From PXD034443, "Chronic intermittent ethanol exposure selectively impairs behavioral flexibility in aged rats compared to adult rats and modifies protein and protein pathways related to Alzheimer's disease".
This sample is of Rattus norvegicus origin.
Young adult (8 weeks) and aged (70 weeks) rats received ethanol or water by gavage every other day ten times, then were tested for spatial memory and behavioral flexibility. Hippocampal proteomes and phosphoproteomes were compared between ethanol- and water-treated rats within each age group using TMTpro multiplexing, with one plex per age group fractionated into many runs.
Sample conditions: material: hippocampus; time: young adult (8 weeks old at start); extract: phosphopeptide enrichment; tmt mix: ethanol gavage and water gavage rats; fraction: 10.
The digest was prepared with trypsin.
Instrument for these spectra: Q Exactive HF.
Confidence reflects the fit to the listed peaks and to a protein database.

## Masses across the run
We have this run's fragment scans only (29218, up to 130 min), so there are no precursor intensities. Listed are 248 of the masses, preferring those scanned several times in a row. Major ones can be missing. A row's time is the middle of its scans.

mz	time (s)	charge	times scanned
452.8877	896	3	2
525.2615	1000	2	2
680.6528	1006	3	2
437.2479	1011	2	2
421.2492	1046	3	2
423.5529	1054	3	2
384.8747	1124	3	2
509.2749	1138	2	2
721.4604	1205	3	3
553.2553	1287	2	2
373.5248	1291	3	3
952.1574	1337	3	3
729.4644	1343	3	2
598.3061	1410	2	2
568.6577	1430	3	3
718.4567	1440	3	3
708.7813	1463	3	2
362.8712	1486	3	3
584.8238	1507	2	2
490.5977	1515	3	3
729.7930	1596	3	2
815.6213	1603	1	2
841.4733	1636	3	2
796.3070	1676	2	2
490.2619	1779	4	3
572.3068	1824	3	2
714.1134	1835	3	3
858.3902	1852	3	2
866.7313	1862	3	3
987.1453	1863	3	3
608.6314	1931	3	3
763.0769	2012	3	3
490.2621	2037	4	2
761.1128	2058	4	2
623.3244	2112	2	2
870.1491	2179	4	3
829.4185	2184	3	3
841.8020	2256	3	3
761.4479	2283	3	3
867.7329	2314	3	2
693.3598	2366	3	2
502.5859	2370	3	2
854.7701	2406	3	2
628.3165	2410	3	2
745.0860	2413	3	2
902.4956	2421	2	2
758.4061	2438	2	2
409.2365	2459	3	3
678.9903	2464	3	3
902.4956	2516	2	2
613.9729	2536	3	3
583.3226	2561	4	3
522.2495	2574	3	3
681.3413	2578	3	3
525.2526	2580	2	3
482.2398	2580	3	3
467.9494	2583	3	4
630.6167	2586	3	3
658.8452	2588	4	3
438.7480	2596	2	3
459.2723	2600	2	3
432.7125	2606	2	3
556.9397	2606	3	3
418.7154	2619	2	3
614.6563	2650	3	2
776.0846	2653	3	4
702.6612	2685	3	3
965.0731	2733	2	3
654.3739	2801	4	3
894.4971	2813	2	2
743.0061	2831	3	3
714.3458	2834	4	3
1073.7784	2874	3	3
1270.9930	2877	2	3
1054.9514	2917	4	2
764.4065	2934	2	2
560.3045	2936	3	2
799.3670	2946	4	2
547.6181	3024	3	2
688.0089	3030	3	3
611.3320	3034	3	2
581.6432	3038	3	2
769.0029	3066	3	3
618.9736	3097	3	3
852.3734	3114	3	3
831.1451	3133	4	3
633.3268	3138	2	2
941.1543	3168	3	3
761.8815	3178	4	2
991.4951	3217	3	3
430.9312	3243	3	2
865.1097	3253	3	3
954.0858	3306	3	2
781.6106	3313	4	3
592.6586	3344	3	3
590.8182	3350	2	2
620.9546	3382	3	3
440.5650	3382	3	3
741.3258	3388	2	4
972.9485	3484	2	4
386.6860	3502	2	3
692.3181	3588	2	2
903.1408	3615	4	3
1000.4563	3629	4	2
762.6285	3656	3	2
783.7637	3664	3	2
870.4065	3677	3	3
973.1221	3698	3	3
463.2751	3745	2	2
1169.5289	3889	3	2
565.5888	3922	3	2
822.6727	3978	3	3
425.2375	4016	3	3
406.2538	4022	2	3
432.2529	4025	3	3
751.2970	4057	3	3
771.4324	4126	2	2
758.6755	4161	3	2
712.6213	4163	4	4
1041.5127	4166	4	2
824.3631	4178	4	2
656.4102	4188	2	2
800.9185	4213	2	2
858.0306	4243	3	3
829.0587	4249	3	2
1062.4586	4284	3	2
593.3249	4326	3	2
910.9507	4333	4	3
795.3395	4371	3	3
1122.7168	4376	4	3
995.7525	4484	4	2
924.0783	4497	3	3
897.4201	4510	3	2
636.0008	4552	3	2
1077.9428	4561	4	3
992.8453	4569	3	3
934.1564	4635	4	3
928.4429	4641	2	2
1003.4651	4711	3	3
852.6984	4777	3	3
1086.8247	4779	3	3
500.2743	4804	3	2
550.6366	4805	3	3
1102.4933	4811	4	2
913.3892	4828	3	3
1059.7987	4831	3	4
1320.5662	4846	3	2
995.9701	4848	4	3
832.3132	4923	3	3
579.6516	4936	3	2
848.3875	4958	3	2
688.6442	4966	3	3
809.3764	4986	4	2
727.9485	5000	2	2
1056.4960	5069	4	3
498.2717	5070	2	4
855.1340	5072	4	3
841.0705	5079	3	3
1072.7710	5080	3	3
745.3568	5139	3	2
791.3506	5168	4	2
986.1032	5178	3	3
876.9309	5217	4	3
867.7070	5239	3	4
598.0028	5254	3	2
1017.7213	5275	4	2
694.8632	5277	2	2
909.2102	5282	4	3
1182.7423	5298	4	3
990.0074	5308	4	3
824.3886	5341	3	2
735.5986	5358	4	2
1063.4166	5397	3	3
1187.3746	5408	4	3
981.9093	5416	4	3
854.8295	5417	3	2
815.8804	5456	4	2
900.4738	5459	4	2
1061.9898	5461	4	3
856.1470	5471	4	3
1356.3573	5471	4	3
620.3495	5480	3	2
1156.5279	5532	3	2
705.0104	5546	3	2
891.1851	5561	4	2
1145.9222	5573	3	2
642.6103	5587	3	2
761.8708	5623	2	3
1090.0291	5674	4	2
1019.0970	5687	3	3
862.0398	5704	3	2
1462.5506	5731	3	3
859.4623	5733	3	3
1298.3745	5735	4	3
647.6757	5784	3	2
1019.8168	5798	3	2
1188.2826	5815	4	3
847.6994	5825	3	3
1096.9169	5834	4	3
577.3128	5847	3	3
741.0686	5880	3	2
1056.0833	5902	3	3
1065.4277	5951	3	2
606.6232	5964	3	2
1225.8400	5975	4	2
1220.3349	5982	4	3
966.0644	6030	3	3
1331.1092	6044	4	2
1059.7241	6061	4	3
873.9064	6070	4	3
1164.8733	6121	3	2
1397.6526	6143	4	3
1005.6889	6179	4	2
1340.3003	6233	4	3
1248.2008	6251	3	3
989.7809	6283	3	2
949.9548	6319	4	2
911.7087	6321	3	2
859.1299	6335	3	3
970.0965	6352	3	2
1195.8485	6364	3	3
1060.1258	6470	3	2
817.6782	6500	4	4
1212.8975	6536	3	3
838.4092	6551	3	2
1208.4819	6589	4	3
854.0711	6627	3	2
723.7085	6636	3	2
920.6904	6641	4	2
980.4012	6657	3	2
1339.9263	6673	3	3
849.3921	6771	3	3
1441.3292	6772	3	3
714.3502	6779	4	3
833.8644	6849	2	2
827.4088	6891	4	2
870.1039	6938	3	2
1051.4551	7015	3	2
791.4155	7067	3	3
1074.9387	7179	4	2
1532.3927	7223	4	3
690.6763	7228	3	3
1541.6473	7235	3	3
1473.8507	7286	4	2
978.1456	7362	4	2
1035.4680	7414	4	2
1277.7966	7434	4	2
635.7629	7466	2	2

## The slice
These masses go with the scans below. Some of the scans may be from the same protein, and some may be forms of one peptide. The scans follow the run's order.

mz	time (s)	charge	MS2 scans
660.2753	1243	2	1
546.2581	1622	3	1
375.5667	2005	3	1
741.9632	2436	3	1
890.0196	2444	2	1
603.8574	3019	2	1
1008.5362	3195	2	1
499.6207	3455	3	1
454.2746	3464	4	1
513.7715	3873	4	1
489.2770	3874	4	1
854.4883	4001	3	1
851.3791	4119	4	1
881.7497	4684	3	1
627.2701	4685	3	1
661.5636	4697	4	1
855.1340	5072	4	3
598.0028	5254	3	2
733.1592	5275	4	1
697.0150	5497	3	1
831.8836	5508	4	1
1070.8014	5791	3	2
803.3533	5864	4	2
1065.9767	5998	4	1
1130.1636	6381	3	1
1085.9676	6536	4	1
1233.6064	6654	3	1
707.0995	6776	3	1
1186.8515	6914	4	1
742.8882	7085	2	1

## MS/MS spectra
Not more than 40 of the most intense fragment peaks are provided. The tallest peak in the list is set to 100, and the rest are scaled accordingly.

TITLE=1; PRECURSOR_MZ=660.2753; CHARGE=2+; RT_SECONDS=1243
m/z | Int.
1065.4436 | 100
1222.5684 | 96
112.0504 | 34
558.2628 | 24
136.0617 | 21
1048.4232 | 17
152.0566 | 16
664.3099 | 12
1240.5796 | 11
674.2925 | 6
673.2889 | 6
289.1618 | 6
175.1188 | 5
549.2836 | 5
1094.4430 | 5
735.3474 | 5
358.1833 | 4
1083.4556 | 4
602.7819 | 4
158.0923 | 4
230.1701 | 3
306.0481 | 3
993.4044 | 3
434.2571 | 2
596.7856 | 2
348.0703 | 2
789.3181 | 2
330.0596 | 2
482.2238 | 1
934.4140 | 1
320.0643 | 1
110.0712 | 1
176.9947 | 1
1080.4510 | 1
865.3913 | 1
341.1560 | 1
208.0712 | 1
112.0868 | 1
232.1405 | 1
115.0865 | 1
Peak annotations: 558.2628 = y6-H3PO4 | 664.3099 = b3 | 673.2889 = y7-H3PO4 | 289.1618 = y3 | 175.1188 = y1 | 549.2836 = b2 | 735.3474 = b4 | 358.1833 = y4-H3PO4 | 158.0923 = y1-NH3 | 434.2571 = b1 | 112.0868 = R-NH3 immonium | 232.1405 = y2
Interpretation: [TMTpro]-EDDAES[Phospho]GGR (prob. 0.99)

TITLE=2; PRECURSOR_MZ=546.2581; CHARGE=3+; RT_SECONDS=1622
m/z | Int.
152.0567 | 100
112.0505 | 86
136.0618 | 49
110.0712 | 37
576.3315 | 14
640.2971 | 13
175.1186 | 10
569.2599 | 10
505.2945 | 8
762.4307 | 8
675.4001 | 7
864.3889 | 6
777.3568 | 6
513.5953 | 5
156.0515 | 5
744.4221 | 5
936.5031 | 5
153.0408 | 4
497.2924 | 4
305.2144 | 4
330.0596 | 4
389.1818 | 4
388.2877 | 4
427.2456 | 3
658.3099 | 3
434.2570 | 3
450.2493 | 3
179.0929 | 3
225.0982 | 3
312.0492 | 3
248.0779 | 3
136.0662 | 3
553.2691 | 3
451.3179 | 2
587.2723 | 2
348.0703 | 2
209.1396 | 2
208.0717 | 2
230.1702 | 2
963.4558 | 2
Peak annotations: 110.0712 = H immonium | 576.3315 = b3 | 640.2971 = y6-H3PO4 | 175.1186 = y1 | 569.2599 = y5-H3PO4 | 505.2945 = b2 | 762.4307 = b5 | 675.4001 = b4 | 864.3889 = y8-H3PO4 | 777.3568 = y7-H3PO4 | 513.5953 = precursor-H3PO4³⁺ | 744.4221 = b5-H2O | 305.2144 = cleaved tag | 389.1818 = y7-H3PO4²⁺ | 434.2570 = b1 | 450.2493 = b6²⁺ | 553.2691 = y11-H3PO4²⁺ | 963.4558 = y9-H3PO4
Interpretation: [TMTpro]-EAAVSHAGS[Phospho]MHR (prob. 0.99)

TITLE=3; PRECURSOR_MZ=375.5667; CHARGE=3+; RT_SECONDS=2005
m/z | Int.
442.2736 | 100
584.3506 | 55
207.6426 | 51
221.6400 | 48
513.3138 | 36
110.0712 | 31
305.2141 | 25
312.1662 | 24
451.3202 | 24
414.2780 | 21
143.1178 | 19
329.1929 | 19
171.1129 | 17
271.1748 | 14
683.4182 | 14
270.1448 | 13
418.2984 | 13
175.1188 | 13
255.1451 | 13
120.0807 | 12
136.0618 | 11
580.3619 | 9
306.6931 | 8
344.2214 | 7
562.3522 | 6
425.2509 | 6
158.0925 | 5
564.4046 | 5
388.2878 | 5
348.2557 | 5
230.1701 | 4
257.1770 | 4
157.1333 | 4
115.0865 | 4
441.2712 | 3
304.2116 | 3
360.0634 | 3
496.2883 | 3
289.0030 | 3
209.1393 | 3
Peak annotations: 442.2736 = b1 | 584.3506 = y6 | 221.6400 = b1²⁺ | 513.3138 = y5 | 110.0712 = H immonium | 305.2141 = cleaved tag | 312.1662 = y3-NH3 | 414.2780 = a1 | 143.1178 = int. VA-CO | 329.1929 = y3 | 171.1129 = int. VA | 271.1748 = b2²⁺ | 683.4182 = b4 | 175.1188 = y1 | 255.1451 = y2-NH3 | 306.6931 = b3²⁺ | 425.2509 = y4-NH3 | 158.0925 = y1-NH3 | 496.2883 = y5-NH3
Interpretation: [TMTpro]-HVAAIGPR (prob. 0.99)

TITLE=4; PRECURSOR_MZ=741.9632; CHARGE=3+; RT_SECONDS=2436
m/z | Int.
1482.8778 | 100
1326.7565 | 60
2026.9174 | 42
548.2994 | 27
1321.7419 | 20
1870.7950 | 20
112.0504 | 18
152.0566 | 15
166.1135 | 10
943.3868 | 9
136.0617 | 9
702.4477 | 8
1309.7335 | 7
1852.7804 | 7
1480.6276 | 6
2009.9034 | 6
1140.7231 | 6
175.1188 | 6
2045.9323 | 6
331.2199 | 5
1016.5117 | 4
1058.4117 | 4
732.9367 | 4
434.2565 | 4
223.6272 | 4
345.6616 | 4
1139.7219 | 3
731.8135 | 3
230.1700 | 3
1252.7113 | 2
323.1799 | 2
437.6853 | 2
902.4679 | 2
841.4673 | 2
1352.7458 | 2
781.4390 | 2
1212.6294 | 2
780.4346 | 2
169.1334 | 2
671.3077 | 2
Peak annotations: 548.2994 = b2 | 166.1135 = y2²⁺ | 175.1188 = y1 | 331.2199 = y2 | 434.2565 = b1 | 223.6272 = y3²⁺ | 345.6616 = y5²⁺ | 437.6853 = y7-H3PO4²⁺ | 841.4673 = b5
Interpretation: [TMTpro]-ENPPVEDS[Phospho]S[Phospho]DEDDRR (prob. 0.90)

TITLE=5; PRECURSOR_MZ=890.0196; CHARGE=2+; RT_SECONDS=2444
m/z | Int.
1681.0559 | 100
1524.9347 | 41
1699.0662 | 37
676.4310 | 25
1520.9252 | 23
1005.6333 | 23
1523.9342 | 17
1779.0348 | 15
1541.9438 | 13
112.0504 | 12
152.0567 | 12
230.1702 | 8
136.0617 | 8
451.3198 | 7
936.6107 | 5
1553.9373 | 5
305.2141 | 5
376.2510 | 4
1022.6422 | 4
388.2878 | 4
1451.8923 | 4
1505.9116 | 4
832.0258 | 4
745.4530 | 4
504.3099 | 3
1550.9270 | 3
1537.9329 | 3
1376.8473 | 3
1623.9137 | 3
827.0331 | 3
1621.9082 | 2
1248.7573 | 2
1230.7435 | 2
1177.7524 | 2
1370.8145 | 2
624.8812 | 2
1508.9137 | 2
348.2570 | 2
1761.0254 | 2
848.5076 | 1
Peak annotations: 676.4310 = y3 | 1005.6333 = b4-H3PO4 | 1779.0348 = precursor | 451.3198 = y1 | 936.6107 = b3 | 305.2141 = cleaved tag | 376.2510 = b1 | 745.4530 = y4-H3PO4 | 504.3099 = b2 | 1230.7435 = b6-H3PO4 | 1177.7524 = y5-H3PO4 | 348.2570 = a1
Interpretation: [TMTpro]-AQK[TMTpro]S[Phospho]PQK[TMTpro] (prob. 0.99)

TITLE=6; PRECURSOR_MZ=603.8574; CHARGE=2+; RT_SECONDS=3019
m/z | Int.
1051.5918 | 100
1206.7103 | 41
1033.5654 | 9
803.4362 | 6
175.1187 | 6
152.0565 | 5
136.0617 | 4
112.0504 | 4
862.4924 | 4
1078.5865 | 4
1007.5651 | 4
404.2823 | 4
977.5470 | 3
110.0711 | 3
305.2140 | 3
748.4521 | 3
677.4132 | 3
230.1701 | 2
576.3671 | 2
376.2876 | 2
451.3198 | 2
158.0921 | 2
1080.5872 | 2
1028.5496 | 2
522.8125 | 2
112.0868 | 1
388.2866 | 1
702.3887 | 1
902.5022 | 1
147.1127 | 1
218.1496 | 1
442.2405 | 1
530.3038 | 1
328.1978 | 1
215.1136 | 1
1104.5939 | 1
Peak annotations: 1206.7103 = precursor | 803.4362 = y8 | 175.1187 = y1 | 862.4924 = b6 | 404.2823 = b1 | 305.2140 = cleaved tag | 748.4521 = b5 | 677.4132 = b4 | 576.3671 = b3 | 376.2876 = a1 | 158.0921 = y1-NH3 | 112.0868 = R-NH3 immonium | 702.3887 = y7 | 442.2405 = y4-NH3 | 530.3038 = y5 | 328.1978 = y3-NH3 | 215.1136 = y2-NH3
Interpretation: [TMTpro]-VTATANLGR (prob. 0.99)

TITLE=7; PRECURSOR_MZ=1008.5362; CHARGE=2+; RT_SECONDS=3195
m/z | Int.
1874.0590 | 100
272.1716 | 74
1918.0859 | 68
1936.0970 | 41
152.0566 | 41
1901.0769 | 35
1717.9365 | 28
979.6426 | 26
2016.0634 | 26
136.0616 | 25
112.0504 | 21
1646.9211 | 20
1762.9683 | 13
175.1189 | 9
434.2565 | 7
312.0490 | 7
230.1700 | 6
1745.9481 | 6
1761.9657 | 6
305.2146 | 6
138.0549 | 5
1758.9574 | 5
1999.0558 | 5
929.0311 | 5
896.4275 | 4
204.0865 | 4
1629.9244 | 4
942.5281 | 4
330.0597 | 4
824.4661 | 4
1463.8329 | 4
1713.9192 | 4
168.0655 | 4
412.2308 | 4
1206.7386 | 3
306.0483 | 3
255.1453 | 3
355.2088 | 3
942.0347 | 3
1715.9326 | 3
Peak annotations: 272.1716 = y2 | 979.6426 = b3 | 2016.0634 = precursor | 1646.9211 = b9-H3PO4 | 175.1189 = y1 | 434.2565 = b1 | 305.2146 = cleaved tag | 255.1453 = y2-NH3 | 355.2088 = y3-H3PO4
Interpretation: [TMTpro]-ELK[TMTpro]PEQETT[Phospho]PR (prob. 0.98)

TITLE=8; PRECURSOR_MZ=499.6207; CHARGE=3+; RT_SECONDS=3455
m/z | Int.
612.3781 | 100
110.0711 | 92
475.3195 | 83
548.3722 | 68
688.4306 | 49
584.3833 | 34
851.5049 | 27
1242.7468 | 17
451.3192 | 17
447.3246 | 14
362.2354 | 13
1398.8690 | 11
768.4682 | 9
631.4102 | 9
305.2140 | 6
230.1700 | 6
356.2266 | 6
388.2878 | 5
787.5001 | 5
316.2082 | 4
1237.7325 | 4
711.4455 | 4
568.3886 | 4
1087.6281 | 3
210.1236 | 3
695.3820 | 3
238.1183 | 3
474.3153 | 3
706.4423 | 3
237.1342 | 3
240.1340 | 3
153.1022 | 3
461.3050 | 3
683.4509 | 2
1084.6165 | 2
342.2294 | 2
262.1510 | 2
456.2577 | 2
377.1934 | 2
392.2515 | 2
Peak annotations: 612.3781 = b3 | 110.0711 = H immonium | 475.3195 = b2 | 548.3722 = y2 | 688.4306 = y4-H3PO4 | 584.3833 = a3 | 851.5049 = b6-H3PO4 | 451.3192 = y1 | 447.3246 = a2 | 362.2354 = b1 | 768.4682 = b5 | 631.4102 = y3-H3PO4 | 305.2140 = cleaved tag | 356.2266 = b4²⁺ | 787.5001 = y5-H3PO4 | 316.2082 = y3-H3PO4²⁺ | 711.4455 = b4 | 237.1342 = int. HV | 683.4509 = a4
Interpretation: [TMTpro]-GLHVGT[Phospho]PK[TMTpro] (prob. 0.99)

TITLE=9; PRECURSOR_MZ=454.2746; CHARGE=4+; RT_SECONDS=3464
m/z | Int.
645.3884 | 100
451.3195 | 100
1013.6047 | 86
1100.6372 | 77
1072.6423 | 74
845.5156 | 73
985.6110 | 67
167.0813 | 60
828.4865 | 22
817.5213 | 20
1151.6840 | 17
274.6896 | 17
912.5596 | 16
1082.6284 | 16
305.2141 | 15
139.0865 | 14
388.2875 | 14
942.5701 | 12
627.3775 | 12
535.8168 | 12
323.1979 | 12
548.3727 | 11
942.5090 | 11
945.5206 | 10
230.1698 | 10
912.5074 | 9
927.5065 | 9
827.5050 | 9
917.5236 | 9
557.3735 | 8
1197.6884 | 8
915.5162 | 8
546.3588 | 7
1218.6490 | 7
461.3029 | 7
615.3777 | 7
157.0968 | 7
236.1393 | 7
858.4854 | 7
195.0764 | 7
Peak annotations: 451.3195 = y1 | 1013.6047 = b7 | 1100.6372 = b8 | 1072.6423 = a8 | 845.5156 = b5 | 985.6110 = a7 | 167.0813 = int. PS[Dehydrated] | 828.4865 = b5-NH3 | 817.5213 = a5 | 274.6896 = y2²⁺ | 1082.6284 = b8-H2O | 305.2141 = cleaved tag | 139.0865 = int. PS[Dehydrated]-CO | 942.5701 = b6 | 548.3727 = y2 | 827.5050 = b5-H2O | 557.3735 = b2-NH3 | 1197.6884 = b9
Interpretation: [TMTpro]-RLPSSPASPS[Dehydrated]PK[TMTpro] (prob. 0.80); [TMTpro]-RLPSSPAS[Dehydrated]PSPK[TMTpro] (prob. 0.05)
The fragments leave the site open.

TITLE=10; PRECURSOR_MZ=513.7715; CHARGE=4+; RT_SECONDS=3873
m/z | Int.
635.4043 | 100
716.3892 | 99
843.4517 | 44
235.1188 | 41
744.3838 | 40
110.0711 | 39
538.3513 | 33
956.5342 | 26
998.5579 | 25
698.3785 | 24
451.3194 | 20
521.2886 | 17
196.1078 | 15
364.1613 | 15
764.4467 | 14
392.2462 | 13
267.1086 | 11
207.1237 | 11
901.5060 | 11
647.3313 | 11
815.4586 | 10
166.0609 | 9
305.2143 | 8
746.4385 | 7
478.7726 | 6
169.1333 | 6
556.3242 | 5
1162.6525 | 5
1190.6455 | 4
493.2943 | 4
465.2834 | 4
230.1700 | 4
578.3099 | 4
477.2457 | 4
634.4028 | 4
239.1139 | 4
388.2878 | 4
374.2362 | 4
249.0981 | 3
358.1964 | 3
Peak annotations: 635.4043 = y3 | 843.4517 = b6-H3PO4 | 235.1188 = int. PH | 744.3838 = b5-H3PO4 | 110.0711 = H immonium | 538.3513 = y2 | 956.5342 = b7-H3PO4 | 998.5579 = y6 | 451.3194 = y1 | 521.2886 = b2 | 364.1613 = int. PHE | 764.4467 = y4 | 392.2462 = b1 | 267.1086 = int. HE | 207.1237 = int. PH-CO | 901.5060 = y5 | 647.3313 = b4-H3PO4 | 305.2143 = cleaved tag | 746.4385 = y4-H2O | 556.3242 = y7²⁺ | 1190.6455 = b9-H3PO4 | 493.2943 = a2 | 578.3099 = b3 | 477.2457 = int. LPHE | 239.1139 = int. HE-CO | 249.0981 = int. HE-H2O
Interpretation: [TMTpro]-SEGS[Phospho]PVLPHEPSK[TMTpro] (prob. 0.99)

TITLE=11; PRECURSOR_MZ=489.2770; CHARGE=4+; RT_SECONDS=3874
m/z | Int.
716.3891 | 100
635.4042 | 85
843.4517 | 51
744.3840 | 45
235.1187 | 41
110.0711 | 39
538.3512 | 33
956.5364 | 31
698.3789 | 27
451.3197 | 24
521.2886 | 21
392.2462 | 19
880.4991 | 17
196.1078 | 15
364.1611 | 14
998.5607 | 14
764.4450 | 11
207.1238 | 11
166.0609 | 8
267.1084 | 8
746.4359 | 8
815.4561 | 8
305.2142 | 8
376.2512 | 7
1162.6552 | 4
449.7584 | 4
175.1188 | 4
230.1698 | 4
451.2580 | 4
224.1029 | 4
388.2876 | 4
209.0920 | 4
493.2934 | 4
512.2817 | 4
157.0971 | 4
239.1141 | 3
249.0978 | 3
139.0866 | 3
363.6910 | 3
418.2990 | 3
Against scan 10, the neutral mass is about 97.98 Da lighter. Shared peaks include scan 10's b1, b2, y1, y2, y3, y4 and y6.
Peak annotations: 716.3891 = a5 | 635.4042 = y3 | 843.4517 = b6 | 744.3840 = b5 | 235.1187 = int. PH | 110.0711 = H immonium | 538.3512 = y2 | 956.5364 = b7 | 451.3197 = y1 | 521.2886 = b2 | 392.2462 = b1 | 364.1611 = int. PHE | 998.5607 = y6 | 764.4450 = y4 | 207.1238 = int. PH-CO | 267.1084 = int. HE | 746.4359 = y4-H2O | 815.4561 = a6 | 305.2142 = cleaved tag | 451.2580 = y5²⁺ | 224.1029 = int. GS[Dehydrated]P | 493.2934 = a2 | 239.1141 = int. HE-CO | 249.0978 = int. HE-H2O
Interpretation: [TMTpro]-SEGS[Dehydrated]PVLPHEPSK[TMTpro] (prob. 0.85)

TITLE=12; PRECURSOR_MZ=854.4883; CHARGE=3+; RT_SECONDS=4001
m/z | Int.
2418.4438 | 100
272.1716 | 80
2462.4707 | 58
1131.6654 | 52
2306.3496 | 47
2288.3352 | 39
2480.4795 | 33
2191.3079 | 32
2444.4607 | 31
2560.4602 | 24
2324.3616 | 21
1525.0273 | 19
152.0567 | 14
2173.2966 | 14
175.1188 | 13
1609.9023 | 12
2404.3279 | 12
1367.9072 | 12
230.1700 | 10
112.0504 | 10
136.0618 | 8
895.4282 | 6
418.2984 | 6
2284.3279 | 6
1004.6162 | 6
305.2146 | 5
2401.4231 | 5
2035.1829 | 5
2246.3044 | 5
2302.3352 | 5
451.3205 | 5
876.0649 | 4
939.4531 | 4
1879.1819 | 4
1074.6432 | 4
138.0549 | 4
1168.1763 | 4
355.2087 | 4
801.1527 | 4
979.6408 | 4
Relative to scan 7, the neutral mass is about 545.39 Da heavier. Shared peaks include scan 7's y1 and y2. Shifted by that mass: that scan's b1 to 979.6408 (b3 here), b3 to 1525.0273 (b5 here).
Peak annotations: 272.1716 = y2 | 1525.0273 = b5 | 175.1188 = y1 | 418.2984 = b1 | 1004.6162 = b9²⁺ | 305.2146 = cleaved tag | 876.0649 = b7²⁺ | 939.4531 = y8-H3PO4 | 1879.1819 = b8 | 355.2087 = y3-H3PO4 | 979.6408 = b3
Interpretation: [TMTpro]-IK[TMTpro]ELK[TMTpro]PEQETT[Phospho]PR (prob. 0.90); [TMTpro]-IK[TMTpro]ELK[TMTpro]PEQET[Phospho]TPR (prob. 0.05)
The fragments leave the site open.

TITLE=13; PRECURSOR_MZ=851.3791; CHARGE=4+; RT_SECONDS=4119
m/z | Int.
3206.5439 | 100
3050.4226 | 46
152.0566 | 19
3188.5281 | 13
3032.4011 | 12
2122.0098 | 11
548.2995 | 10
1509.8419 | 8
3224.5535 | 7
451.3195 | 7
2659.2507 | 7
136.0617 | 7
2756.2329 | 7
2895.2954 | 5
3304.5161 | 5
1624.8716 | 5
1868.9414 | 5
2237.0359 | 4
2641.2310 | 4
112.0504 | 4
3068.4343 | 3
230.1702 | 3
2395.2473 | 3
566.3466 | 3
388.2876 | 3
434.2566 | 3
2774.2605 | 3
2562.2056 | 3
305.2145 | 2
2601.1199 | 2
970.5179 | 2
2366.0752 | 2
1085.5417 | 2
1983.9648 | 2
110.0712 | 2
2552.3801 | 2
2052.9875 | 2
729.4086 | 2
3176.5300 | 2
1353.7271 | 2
Against scan 4, the neutral mass is about 1178.62 Da heavier. Shared peaks include that scan's b1 and b2. Shifted by that mass: that scan's y2 to 1509.8419 (y10 here).
Peak annotations: 548.2995 = b2 | 1509.8419 = y10 | 451.3195 = y1 | 1624.8716 = y11 | 1868.9414 = y13 | 566.3466 = y2 | 434.2566 = b1 | 305.2145 = cleaved tag | 970.5179 = b6 | 1085.5417 = b7 | 1983.9648 = y14 | 2052.9875 = y15-H3PO4 | 729.4086 = y3
Interpretation: [TMTpro]-ENPPVEDS[Phospho]S[Phospho]DEDDRRSPGNLYDK[TMTpro] (prob. 0.99)

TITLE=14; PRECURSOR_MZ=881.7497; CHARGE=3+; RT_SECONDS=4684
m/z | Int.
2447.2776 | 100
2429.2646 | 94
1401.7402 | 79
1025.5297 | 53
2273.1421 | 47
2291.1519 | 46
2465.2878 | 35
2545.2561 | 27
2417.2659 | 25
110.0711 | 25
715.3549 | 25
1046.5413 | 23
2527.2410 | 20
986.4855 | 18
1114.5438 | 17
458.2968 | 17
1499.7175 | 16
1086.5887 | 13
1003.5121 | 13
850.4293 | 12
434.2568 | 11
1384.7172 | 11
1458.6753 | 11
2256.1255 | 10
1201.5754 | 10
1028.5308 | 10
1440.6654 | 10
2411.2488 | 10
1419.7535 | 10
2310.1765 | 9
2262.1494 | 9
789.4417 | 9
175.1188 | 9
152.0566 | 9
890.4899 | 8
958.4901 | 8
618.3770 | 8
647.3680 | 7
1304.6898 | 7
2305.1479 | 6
Peak annotations: 1401.7402 = y13-H3PO4 | 1025.5297 = y9 | 715.3549 = y6 | 1046.5413 = b8-H3PO4 | 1499.7175 = y13 | 434.2568 = b1 | 789.4417 = b5 | 175.1188 = y1 | 890.4899 = b6 | 618.3770 = b3 | 1304.6898 = y12-H3PO4
Interpretation: [TMTpro]-ELAGNTSS[Phospho]PPLS[Phospho]PGRPSPMQR (prob. 0.75); [TMTpro]-ELAGNTS[Phospho]SPPLS[Phospho]PGRPSPMQR (prob. 0.10)
The fragments leave the site open.

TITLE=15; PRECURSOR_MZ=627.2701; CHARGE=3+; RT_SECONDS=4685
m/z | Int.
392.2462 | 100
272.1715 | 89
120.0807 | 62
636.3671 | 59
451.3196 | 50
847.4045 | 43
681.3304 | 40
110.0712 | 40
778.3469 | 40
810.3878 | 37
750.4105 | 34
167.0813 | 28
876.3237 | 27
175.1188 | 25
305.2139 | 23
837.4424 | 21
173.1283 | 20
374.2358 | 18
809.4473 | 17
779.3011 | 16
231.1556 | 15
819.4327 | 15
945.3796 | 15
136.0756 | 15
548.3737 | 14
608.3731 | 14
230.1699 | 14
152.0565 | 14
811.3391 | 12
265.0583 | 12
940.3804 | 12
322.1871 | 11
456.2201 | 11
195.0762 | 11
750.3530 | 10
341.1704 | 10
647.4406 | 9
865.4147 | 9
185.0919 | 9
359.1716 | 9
Peak annotations: 392.2462 = b1 | 272.1715 = y2 | 120.0807 = F immonium | 636.3671 = b3 | 681.3304 = y6-H3PO4 | 750.4105 = b4 | 167.0813 = int. SP-H2O | 175.1188 = y1 | 305.2139 = cleaved tag | 837.4424 = b5 | 809.4473 = a5 | 779.3011 = y6 | 819.4327 = b5-H2O | 945.3796 = y8-H3PO4 | 608.3731 = a3 | 265.0583 = int. PS[Phospho] | 456.2201 = y4-H3PO4 | 341.1704 = y6-H3PO4²⁺ | 185.0919 = int. SP | 359.1716 = int. PFN
Interpretation: [TMTpro]-SPFNSPS[Phospho]PQDS[Phospho]PR (prob. 0.75); [TMTpro]-SPFNS[Phospho]PSPQDS[Phospho]PR (prob. 0.20)
The fragments leave the site open.

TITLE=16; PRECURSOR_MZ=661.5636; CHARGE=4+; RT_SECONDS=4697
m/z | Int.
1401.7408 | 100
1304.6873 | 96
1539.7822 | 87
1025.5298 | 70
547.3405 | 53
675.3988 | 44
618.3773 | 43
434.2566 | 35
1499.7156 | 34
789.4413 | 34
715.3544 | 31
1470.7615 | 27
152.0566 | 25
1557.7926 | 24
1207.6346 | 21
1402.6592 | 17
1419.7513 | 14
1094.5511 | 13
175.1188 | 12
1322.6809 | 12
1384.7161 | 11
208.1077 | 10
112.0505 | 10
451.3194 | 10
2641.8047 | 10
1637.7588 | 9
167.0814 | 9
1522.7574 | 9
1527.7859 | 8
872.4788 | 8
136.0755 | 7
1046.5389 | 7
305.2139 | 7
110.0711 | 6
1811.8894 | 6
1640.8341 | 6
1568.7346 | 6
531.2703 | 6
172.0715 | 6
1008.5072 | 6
Peak annotations: 1401.7408 = y13-H3PO4 | 1304.6873 = y12-H3PO4 | 1025.5298 = y9 | 547.3405 = b2 | 675.3988 = b4 | 618.3773 = b3 | 434.2566 = b1 | 1499.7156 = y13 | 789.4413 = b5 | 715.3544 = y6 | 1207.6346 = y11-H3PO4 | 1402.6592 = y12 | 1094.5511 = y10-H3PO4 | 175.1188 = y1 | 872.4788 = b6-H2O | 1046.5389 = b8-H3PO4 | 305.2139 = cleaved tag | 1568.7346 = y14-H3PO4 | 531.2703 = y4 | 172.0715 = int. GN | 1008.5072 = y9-NH3
Interpretation: [TMTpro]-ELAGNTSS[Phospho]PPLS[Phospho]PGRPSPMQR (prob. 0.90)

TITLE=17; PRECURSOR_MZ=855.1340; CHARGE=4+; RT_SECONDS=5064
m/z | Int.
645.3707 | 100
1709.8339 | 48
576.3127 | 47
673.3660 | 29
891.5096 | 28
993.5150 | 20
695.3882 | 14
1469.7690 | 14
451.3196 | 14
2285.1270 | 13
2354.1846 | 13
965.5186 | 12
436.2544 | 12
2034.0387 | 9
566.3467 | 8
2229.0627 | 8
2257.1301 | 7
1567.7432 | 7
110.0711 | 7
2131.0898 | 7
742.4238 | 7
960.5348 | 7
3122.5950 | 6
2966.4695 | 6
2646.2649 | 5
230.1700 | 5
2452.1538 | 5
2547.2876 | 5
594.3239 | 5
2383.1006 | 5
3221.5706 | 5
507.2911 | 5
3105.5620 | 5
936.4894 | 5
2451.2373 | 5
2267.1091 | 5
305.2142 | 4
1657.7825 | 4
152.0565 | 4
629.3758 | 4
Peak annotations: no ion series assigned
Interpretation: not identified

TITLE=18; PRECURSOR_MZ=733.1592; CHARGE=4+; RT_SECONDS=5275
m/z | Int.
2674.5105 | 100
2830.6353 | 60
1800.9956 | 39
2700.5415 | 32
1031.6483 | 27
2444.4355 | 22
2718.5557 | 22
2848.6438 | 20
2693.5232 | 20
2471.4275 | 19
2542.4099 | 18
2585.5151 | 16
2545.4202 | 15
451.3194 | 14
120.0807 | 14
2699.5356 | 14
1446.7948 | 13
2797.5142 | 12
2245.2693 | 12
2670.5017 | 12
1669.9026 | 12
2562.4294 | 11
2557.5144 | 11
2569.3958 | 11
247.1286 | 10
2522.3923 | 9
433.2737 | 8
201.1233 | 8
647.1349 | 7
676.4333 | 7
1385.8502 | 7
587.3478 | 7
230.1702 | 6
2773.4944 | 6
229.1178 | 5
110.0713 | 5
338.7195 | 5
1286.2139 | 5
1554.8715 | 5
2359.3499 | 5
Peak annotations: 1800.9956 = y17 | 2700.5415 = b21-H3PO4 | 1031.6483 = b5-H3PO4 | 2585.5151 = b20-H3PO4 | 1446.7948 = y14 | 247.1286 = y2 | 1385.8502 = b8-H3PO4 | 229.1178 = y2-H2O | 2359.3499 = b18-H3PO4
Interpretation: [TMTpro]-K[TMTpro]GPAS[Phospho]PTRPAAPRPSEAPLLDL (prob. 0.60)

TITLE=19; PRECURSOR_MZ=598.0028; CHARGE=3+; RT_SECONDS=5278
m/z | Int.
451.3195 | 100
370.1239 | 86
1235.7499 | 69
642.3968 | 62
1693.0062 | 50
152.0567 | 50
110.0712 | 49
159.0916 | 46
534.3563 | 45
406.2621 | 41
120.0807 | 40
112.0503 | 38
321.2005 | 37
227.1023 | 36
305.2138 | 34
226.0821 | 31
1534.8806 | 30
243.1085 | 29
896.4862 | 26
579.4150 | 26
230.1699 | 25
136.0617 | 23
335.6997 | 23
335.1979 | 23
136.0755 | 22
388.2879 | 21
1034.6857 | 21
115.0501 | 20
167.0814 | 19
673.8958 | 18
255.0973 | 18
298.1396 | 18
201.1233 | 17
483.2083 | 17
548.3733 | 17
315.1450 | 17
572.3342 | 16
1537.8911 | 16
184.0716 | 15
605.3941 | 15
Peak annotations: no ion series assigned
Interpretation: no reliable match

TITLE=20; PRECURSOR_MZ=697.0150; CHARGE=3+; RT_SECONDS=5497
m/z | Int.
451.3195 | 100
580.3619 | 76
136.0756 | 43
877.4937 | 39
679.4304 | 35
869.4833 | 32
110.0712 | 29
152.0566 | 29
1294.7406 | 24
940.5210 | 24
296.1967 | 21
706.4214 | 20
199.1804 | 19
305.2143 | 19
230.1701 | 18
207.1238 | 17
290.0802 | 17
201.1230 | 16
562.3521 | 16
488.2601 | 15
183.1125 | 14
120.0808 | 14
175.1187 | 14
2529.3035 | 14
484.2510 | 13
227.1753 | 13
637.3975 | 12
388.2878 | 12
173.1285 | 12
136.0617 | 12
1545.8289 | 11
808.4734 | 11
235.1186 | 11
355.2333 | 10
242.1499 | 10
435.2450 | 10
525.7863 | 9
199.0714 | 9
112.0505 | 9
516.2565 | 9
Peak annotations: 451.3195 = y1 | 580.3619 = y2 | 136.0756 = Y immonium | 679.4304 = y3 | 296.1967 = b3-H2O | 199.1804 = int. LL-CO | 305.2143 = cleaved tag | 290.0802 = int. EC[Carbamidomethyl] | 201.1230 = b2 | 562.3521 = y2-H2O | 183.1125 = b2-H2O | 227.1753 = int. LL | 173.1285 = a2 | 808.4734 = y4
Interpretation: VTLLDASEYEC[Carbamidomethyl]EVEK[TMTpro] (prob. 0.90)

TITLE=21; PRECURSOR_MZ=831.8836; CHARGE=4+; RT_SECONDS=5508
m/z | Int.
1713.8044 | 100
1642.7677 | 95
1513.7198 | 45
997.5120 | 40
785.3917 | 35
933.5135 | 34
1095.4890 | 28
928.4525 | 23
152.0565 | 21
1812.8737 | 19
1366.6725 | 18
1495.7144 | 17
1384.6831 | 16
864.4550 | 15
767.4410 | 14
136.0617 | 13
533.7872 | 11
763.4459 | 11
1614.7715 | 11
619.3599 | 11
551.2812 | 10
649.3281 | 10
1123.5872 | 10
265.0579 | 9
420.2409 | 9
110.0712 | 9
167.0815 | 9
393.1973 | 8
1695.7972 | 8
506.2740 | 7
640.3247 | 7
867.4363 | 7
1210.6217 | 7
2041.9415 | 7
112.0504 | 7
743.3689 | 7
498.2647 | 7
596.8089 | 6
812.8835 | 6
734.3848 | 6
Peak annotations: 1713.8044 = b14 | 1642.7677 = b13 | 1513.7198 = b12 | 997.5120 = y9-H3PO4 | 785.3917 = b4 | 1095.4890 = y9 | 1812.8737 = b15 | 1366.6725 = b11-H2O | 1495.7144 = b12-H2O | 1384.6831 = b11 | 767.4410 = y7-CH4SO | 533.7872 = b7²⁺ | 1614.7715 = a13 | 619.3599 = y5 | 551.2812 = b2 | 649.3281 = b10²⁺ | 1123.5872 = b8 | 265.0579 = int. PS[Phospho] | 420.2409 = b1 | 110.0712 = H immonium | 1695.7972 = b14-H2O | 506.2740 = y4 | 640.3247 = b10-H2O²⁺ | 1210.6217 = b9 | 2041.9415 = b18 | 498.2647 = b6²⁺ | 596.8089 = b9-H2O²⁺ | 812.8835 = b13-H2O²⁺ | 734.3848 = y6
Interpretation: [TMTpro]-DMPHPLAGSSSEEAVGGDSTPS[Phospho]PDLLM[Oxidation]AR (prob. 0.99)

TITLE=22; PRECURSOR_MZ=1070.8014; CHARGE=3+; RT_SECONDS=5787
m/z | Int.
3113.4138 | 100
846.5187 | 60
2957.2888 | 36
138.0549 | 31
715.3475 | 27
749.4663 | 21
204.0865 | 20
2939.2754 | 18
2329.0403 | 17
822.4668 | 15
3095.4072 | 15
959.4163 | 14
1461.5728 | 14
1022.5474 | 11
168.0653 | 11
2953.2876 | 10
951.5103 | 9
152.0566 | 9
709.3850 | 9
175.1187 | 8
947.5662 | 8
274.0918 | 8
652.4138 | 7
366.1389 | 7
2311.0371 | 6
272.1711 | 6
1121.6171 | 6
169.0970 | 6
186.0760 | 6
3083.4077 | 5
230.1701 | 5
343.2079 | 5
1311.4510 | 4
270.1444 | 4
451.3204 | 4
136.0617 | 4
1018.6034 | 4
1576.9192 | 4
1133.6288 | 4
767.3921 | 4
Peak annotations: 715.3475 = y6-H3PO4 | 822.4668 = b4 | 959.4163 = y8-H3PO4 | 1461.5728 = y12-H3PO4 | 1022.5474 = b6 | 951.5103 = b5 | 709.3850 = b3 | 175.1187 = y1 | 1121.6171 = b7
Interpretation: [TMTpro]-EQFLEAVTVSAGDEEEDEDGS[Phospho]REER (prob. 0.90)

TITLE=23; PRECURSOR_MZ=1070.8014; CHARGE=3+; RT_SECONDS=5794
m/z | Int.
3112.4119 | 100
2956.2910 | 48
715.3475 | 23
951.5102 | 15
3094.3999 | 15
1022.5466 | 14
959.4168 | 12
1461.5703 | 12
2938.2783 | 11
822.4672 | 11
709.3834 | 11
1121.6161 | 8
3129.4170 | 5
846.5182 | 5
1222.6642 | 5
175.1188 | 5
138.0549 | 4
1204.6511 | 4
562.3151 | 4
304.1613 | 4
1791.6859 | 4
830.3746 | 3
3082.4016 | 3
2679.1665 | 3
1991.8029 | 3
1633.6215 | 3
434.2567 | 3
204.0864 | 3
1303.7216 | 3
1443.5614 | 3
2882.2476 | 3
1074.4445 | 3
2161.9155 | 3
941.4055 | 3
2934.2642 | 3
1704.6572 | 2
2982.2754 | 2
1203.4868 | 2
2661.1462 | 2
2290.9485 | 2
Same precursor as scan 22 and at about the same time. Shared peaks include that scan's b3, b4, b5, b6, b7 and y1.
Peak annotations: 715.3475 = y6-H3PO4 | 951.5102 = b5 | 1022.5466 = b6 | 959.4168 = y8-H3PO4 | 1461.5703 = y12-H3PO4 | 2938.2783 = b24-H3PO4 | 822.4672 = b4 | 709.3834 = b3 | 1121.6161 = b7 | 1222.6642 = b8 | 175.1188 = y1 | 1204.6511 = b8-H2O | 562.3151 = b2 | 304.1613 = y2 | 1791.6859 = y16-H3PO4 | 830.3746 = y7-H3PO4 | 2679.1665 = y24-H3PO4 | 1991.8029 = y18-H3PO4 | 1633.6215 = y14-H3PO4 | 434.2567 = b1 | 1303.7216 = b9-H2O | 1074.4445 = y9-H3PO4 | 2161.9155 = y20-H3PO4 | 1704.6572 = y15-H3PO4 | 1203.4868 = y10-H3PO4 | 2290.9485 = y21-H3PO4
Interpretation: [TMTpro]-EQFLEAVTVSAGDEEEDEDGS[Phospho]REER (prob. 0.99)

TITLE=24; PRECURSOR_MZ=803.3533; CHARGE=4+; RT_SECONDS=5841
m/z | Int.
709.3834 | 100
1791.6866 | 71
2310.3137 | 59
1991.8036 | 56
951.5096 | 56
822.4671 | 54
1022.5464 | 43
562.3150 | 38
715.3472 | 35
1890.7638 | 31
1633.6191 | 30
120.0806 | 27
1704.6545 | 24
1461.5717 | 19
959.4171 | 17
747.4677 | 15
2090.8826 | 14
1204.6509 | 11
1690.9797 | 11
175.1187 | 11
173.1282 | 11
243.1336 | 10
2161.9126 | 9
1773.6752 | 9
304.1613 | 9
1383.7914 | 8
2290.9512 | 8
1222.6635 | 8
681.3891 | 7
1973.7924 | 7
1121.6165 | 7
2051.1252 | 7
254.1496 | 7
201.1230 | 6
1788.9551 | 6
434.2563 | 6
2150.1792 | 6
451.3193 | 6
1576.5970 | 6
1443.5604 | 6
The same neutral mass as scan 22, in a different charge state. Shared peaks include scan 22's b3, b4, b5, b6, b7 and y1.
Peak annotations: 709.3834 = b3 | 1791.6866 = y16-H3PO4 | 1991.8036 = y18-H3PO4 | 951.5096 = b5 | 822.4671 = b4 | 1022.5464 = b6 | 562.3150 = b2 | 715.3472 = y6-H3PO4 | 1890.7638 = y17-H3PO4 | 1633.6191 = y14-H3PO4 | 120.0806 = F immonium | 1704.6545 = y15-H3PO4 | 1461.5717 = y12-H3PO4 | 959.4171 = y8-H3PO4 | 2090.8826 = y19-H3PO4 | 1204.6509 = b8-H2O | 175.1187 = y1 | 173.1282 = int. VT-CO | 243.1336 = int. LE | 2161.9126 = y20-H3PO4 | 304.1613 = y2 | 2290.9512 = y21-H3PO4 | 1222.6635 = b8 | 681.3891 = a3 | 1121.6165 = b7 | 201.1230 = int. VT | 434.2563 = b1 | 1576.5970 = y13-H3PO4
Interpretation: [TMTpro]-EQFLEAVTVSAGDEEEDEDGS[Phospho]REER (prob. 0.99)

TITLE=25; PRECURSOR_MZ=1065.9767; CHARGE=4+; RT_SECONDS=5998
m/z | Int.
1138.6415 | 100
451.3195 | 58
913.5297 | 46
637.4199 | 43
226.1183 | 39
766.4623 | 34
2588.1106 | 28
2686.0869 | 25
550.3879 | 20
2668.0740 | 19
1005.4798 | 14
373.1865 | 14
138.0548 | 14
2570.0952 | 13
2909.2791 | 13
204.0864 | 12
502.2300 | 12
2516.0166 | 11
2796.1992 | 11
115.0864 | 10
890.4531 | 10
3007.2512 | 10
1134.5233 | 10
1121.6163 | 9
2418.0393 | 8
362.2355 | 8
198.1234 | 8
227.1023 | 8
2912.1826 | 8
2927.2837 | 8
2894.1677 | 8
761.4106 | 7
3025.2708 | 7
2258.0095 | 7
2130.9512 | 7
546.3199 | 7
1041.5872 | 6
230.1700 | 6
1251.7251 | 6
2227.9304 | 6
Peak annotations: 1138.6415 = y7 | 451.3195 = y1 | 913.5297 = y5 | 637.4199 = y3 | 226.1183 = int. PQ | 766.4623 = y4 | 2686.0869 = b23-H3PO4 | 550.3879 = y2 | 1005.4798 = b7 | 373.1865 = int. PQF | 2909.2791 = y22-NH3 | 502.2300 = int. PQFE | 2516.0166 = b21 | 2796.1992 = y21-NH3 | 890.4531 = b6 | 1134.5233 = b8 | 1121.6163 = y7-NH3 | 2418.0393 = b21-H3PO4 | 362.2355 = b1 | 198.1234 = int. PQ-CO | 227.1023 = int. PE | 2912.1826 = b25-H3PO4 | 761.4106 = b5 | 3025.2708 = b26-H3PO4 | 2258.0095 = b20-H3PO4 | 2130.9512 = precursor²⁺ | 546.3199 = b3 | 1041.5872 = y6 | 1251.7251 = y8 | 2227.9304 = b18
Interpretation: [TMTpro]-GPSSQEDESGGIEDS[Phospho]PDRGAC[Carbamidomethyl]ST[Phospho]PELPQFESVK[TMTpro] (prob. 0.40); [TMTpro]-GPSSQEDESGGIEDS[Phospho]PDRGAC[Carbamidomethyl]S[Phospho]TPELPQFESVK[TMTpro] (prob. 0.25); [TMTpro]-GPSSQEDES[Phospho]GGIEDSPDRGAC[Carbamidomethyl]ST[Phospho]PELPQFESVK[TMTpro] (prob. 0.20); [TMTpro]-GPSSQEDES[Phospho]GGIEDSPDRGAC[Carbamidomethyl]S[Phospho]TPELPQFESVK[TMTpro] (prob. 0.10)
The fragments leave the site open.

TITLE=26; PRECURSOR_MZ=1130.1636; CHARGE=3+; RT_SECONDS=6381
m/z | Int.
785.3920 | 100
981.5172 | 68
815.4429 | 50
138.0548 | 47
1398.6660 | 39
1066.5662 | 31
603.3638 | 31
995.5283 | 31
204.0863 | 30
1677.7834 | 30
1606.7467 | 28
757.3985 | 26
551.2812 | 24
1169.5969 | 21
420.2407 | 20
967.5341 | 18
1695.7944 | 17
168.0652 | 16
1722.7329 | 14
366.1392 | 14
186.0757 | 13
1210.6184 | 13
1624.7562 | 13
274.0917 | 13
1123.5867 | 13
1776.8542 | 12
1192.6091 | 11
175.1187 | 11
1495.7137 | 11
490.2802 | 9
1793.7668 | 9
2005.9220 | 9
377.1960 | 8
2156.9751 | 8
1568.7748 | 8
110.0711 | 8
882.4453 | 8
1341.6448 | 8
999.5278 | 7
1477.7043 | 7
Peak annotations: 785.3920 = b4 | 981.5172 = y9-H3PO4 | 815.4429 = y7 | 1398.6660 = y14-H3PO4 | 1066.5662 = b7 | 603.3638 = y5 | 995.5283 = b6 | 757.3985 = a4 | 551.2812 = b2 | 1169.5969 = y11-H3PO4 | 420.2407 = b1 | 967.5341 = a6 | 1695.7944 = b14-H3PO4 | 1722.7329 = b13 | 1210.6184 = b9 | 1624.7562 = b13-H3PO4 | 1123.5867 = b8 | 1192.6091 = b9-H2O | 175.1187 = y1 | 1495.7137 = b12-H3PO4 | 490.2802 = y4 | 1793.7668 = b14 | 377.1960 = y3 | 1568.7748 = y16-H3PO4 | 110.0711 = H immonium | 882.4453 = b5 | 1341.6448 = y13-H3PO4
Interpretation: [TMTpro]-DMPHPLAGSS[Phospho]SEEAVGGDSTPS[Phospho]PDLLMAR (prob. 0.35); [TMTpro]-DMPHPLAGSSS[Phospho]EEAVGGDSTPS[Phospho]PDLLMAR (prob. 0.30); [TMTpro]-DMPHPLAGSS[Phospho]SEEAVGGDST[Phospho]PSPDLLMAR (prob. 0.10); [TMTpro]-DMPHPLAGSSS[Phospho]EEAVGGDST[Phospho]PSPDLLMAR (prob. 0.10)
The fragments leave the site open.

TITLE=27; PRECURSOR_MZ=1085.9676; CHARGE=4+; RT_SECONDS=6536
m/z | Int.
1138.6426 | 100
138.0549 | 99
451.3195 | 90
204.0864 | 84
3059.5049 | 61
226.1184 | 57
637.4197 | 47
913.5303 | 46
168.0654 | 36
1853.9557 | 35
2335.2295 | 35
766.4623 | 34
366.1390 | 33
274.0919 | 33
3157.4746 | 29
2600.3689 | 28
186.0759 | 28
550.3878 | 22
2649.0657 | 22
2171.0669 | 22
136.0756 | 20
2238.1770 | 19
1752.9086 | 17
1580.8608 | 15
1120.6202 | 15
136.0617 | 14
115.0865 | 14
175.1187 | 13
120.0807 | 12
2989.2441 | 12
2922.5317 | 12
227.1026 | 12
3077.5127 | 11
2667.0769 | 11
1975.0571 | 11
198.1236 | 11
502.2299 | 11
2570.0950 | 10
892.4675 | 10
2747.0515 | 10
Peak annotations: no ion series assigned
Interpretation: none found

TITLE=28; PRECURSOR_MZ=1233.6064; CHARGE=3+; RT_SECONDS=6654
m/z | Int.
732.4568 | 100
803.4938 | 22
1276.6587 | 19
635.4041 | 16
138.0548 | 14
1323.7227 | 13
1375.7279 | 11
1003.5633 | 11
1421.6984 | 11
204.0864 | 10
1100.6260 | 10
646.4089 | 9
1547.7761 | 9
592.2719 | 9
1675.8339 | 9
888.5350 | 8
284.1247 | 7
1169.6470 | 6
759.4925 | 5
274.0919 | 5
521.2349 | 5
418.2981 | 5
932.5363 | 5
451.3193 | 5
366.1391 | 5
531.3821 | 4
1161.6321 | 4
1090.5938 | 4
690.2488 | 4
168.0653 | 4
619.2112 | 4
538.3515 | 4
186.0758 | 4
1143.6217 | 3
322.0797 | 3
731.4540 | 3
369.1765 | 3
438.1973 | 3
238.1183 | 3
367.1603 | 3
Peak annotations: 732.4568 = y4 | 803.4938 = y5 | 1276.6587 = b9 | 635.4041 = y3 | 1323.7227 = y11-H3PO4 | 1375.7279 = b10 | 1003.5633 = b6 | 1421.6984 = y11 | 1100.6260 = y8 | 646.4089 = b3 | 1547.7761 = b12 | 1675.8339 = b13 | 888.5350 = b5 | 284.1247 = int. PGE | 1169.6470 = y9-H3PO4 | 759.4925 = b4 | 418.2981 = b1 | 932.5363 = y6 | 451.3193 = y1 | 531.3821 = b2 | 1161.6321 = b8 | 1090.5938 = b7 | 619.2112 = int. PGS[Phospho]PAE | 538.3515 = y2 | 1143.6217 = b8-H2O | 322.0797 = int. PGS[Phospho] | 369.1765 = int. PAEA
Interpretation: [TMTpro]-LIDLEDSADVGDQPGEVGYPGS[Phospho]PAEAPPSK[TMTpro] (prob. 0.99)

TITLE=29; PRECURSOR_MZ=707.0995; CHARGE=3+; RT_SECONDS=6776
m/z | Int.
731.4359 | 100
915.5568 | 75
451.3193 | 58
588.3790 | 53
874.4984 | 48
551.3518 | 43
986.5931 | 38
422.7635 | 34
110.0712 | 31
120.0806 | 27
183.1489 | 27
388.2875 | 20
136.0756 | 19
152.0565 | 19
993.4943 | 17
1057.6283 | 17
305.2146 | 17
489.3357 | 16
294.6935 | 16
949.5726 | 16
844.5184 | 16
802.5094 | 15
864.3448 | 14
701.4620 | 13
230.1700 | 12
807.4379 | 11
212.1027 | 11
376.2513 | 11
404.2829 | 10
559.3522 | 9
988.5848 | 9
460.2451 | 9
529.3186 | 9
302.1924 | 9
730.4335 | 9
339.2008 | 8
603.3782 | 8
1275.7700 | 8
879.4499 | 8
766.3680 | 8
Peak annotations: 731.4359 = b4 | 915.5568 = b6 | 451.3193 = y1 | 588.3790 = y2 | 986.5931 = b7 | 110.0712 = H immonium | 120.0806 = F immonium | 1057.6283 = b8 | 305.2146 = cleaved tag | 489.3357 = b2 | 294.6935 = y2²⁺ | 949.5726 = y5 | 844.5184 = b5 | 802.5094 = y4 | 701.4620 = y3 | 376.2513 = b1 | 603.3782 = b3 | 1275.7700 = y9
Interpretation: [TMTpro]-AINQIAAALFTIHK[TMTpro] (prob. 0.99)

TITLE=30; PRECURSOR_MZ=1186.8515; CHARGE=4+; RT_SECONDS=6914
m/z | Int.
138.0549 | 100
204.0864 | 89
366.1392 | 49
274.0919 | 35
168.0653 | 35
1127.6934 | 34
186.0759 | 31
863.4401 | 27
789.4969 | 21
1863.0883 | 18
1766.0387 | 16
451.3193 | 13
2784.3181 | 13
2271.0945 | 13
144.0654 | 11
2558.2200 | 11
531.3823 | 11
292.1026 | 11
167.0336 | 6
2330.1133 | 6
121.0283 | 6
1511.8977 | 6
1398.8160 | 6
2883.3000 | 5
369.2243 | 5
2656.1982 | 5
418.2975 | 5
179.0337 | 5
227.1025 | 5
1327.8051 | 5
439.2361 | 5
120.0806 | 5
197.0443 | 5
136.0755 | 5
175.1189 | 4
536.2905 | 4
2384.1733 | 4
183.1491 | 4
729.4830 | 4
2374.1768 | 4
Peak annotations: 1127.6934 = y10 | 863.4401 = b5 | 789.4969 = y7 | 1863.0883 = y17 | 1766.0387 = y16 | 2784.3181 = b23-H3PO4 | 2558.2200 = b21-H3PO4 | 2330.1133 = b19-H3PO4 | 369.2243 = y3 | 2656.1982 = b21 | 1327.8051 = y12 | 439.2361 = int. PPML | 175.1189 = y1 | 536.2905 = int. PPPML
Interpretation: [TMTpro]-ETEAQPPS[Phospho]LPEHGPESDLEVEPEPPPMLSLPLQPPLLPPR (prob. 0.50); [TMTpro]-ETEAQPPSLPEHGPES[Phospho]DLEVEPEPPPMLSLPLQPPLLPPR (prob. 0.40)
The fragments leave the site open.

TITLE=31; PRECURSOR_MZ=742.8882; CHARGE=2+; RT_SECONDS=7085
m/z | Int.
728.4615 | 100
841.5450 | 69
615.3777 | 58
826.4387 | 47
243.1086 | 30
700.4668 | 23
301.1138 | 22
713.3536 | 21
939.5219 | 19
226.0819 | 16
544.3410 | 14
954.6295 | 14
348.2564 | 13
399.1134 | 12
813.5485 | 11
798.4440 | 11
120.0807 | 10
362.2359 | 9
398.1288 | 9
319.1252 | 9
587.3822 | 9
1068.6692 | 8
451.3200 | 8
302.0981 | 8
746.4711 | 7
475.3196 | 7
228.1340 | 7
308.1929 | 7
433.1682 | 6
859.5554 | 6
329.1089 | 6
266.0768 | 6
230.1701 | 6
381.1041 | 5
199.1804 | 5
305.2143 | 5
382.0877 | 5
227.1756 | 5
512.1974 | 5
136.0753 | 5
Peak annotations: 728.4615 = b5-H3PO4 | 841.5450 = b6-H3PO4 | 615.3777 = b4-H3PO4 | 826.4387 = b5 | 243.1086 = int. NQ | 301.1138 = y3-H2O | 713.3536 = b4 | 939.5219 = b6 | 544.3410 = b3-H3PO4 | 954.6295 = b7-H3PO4 | 798.4440 = a5 | 362.2359 = b1 | 319.1252 = y3 | 1068.6692 = b8-H3PO4 | 302.0981 = y3-NH3 | 475.3196 = b2 | 228.1340 = int. LN | 433.1682 = y4 | 199.1804 = int. LL-CO | 305.2143 = cleaved tag | 227.1756 = int. LL
Interpretation: [TMTpro]-GIS[Phospho]ALLLNQGD (prob. 0.99)

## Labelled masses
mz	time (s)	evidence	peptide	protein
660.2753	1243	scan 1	[TMTpro]-EDDAES[Phospho]GGR	Epb41l1
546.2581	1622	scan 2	[TMTpro]-EAAVSHAGS[Phospho]MHR	Nckap1
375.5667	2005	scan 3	[TMTpro]-HVAAIGPR	Pi4ka
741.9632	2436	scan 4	[TMTpro]-ENPPVEDS[Phospho]S[Phospho]DEDDRR	Stt3b
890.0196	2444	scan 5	[TMTpro]-AQK[TMTpro]S[Phospho]PQK[TMTpro]	Epb41l1
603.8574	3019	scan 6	[TMTpro]-VTATANLGR	Ap3b2
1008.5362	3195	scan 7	[TMTpro]-ELK[TMTpro]PEQETT[Phospho]PR	Epb41l1
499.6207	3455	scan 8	[TMTpro]-GLHVGT[Phospho]PK[TMTpro]	Ap3b2
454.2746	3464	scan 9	[TMTpro]-RLPSSPASPS[Dehydrated]PK[TMTpro] (site uncertain)	Epb41l1
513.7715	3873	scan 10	[TMTpro]-SEGS[Phospho]PVLPHEPSK[TMTpro]	Tnik
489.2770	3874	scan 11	[TMTpro]-SEGS[Dehydrated]PVLPHEPSK[TMTpro]	Tnik
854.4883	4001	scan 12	[TMTpro]-IK[TMTpro]ELK[TMTpro]PEQETT[Phospho]PR (site uncertain)	Epb41l1
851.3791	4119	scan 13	[TMTpro]-ENPPVEDS[Phospho]S[Phospho]DEDDRRSPGNLYDK[TMTpro]	Stt3b
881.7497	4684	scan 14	[TMTpro]-ELAGNTSS[Phospho]PPLS[Phospho]PGRPSPMQR (site uncertain)	Bcl11a
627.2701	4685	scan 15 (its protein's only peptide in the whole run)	[TMTpro]-SPFNSPS[Phospho]PQDS[Phospho]PR (site uncertain)	Nfic (rests on one peptide)
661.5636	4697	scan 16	[TMTpro]-ELAGNTSS[Phospho]PPLS[Phospho]PGRPSPMQR	Bcl11a
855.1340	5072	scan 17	no label	-
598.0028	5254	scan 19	no label	-
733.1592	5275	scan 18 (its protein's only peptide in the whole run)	[TMTpro]-K[TMTpro]GPAS[Phospho]PTRPAAPRPSEAPLLDL (uncertain)	Dnm1, if the peptide is right (rests on one peptide)
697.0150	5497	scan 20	VTLLDASEYEC[Carbamidomethyl]EVEK[TMTpro]	Epb41l1
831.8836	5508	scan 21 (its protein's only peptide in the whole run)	[TMTpro]-DMPHPLAGSSSEEAVGGDSTPS[Phospho]PDLLM[Oxidation]AR	Snx30 (rests on one peptide)
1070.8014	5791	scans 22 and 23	[TMTpro]-EQFLEAVTVSAGDEEEDEDGS[Phospho]REER	Slc8a2
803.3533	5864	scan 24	[TMTpro]-EQFLEAVTVSAGDEEEDEDGS[Phospho]REER	Slc8a2
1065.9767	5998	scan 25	[TMTpro]-GPSSQEDESGGIEDS[Phospho]PDRGAC[Carbamidomethyl]ST[Phospho]PELPQFESVK[TMTpro] (site uncertain)	Epb41l1
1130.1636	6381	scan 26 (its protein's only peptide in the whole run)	[TMTpro]-DMPHPLAGSS[Phospho]SEEAVGGDSTPS[Phospho]PDLLMAR (site uncertain)	Snx30 (rests on one peptide)
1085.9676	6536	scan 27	no label	-
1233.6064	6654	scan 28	[TMTpro]-LIDLEDSADVGDQPGEVGYPGS[Phospho]PAEAPPSK[TMTpro]	Reps1
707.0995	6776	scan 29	[TMTpro]-AINQIAAALFTIHK[TMTpro]	Nckap1
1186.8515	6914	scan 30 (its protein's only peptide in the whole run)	[TMTpro]-ETEAQPPS[Phospho]LPEHGPESDLEVEPEPPPMLSLPLQPPLLPPR (site uncertain)	Setd1b (rests on one peptide)
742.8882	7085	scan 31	[TMTpro]-GIS[Phospho]ALLLNQGD	Slc8a2

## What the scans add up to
- Scans 1, 5, 7, 9, 12, 20 and 25: 7 peptides of Band 4.1-like protein 1 (Epb41l1, Q9WTP0). These scans cover residues 83-89, 101-115, 456-464, 479-491, 537-548 and 663-695 of its 879 residues.
- Scans 2 and 29: 2 peptides of Nck-associated protein 1 (Nckap1, P55161). These scans cover residues 329-340 and 1035-1048 of its 1128 residues.
- Scans 4 and 13: 2 peptides of dolichyl-diphosphooligosaccharide--protein glycotransferase (Stt3b, A0ABK0L9F4). These scans cover residues 489-511 of its 859 residues.
- Scans 6 and 8: 2 peptides of AP-3 complex subunit beta (Ap3b2, A0ABK0LE23). These scans cover residues 948-955 and 1058-1066 of its 1125 residues.
- Scans 22, 23, 24 and 31: 2 peptides of Sodium/calcium exchanger 2 (Slc8a2, P48768). These scans cover residues 620-630 and 693-717 of its 921 residues.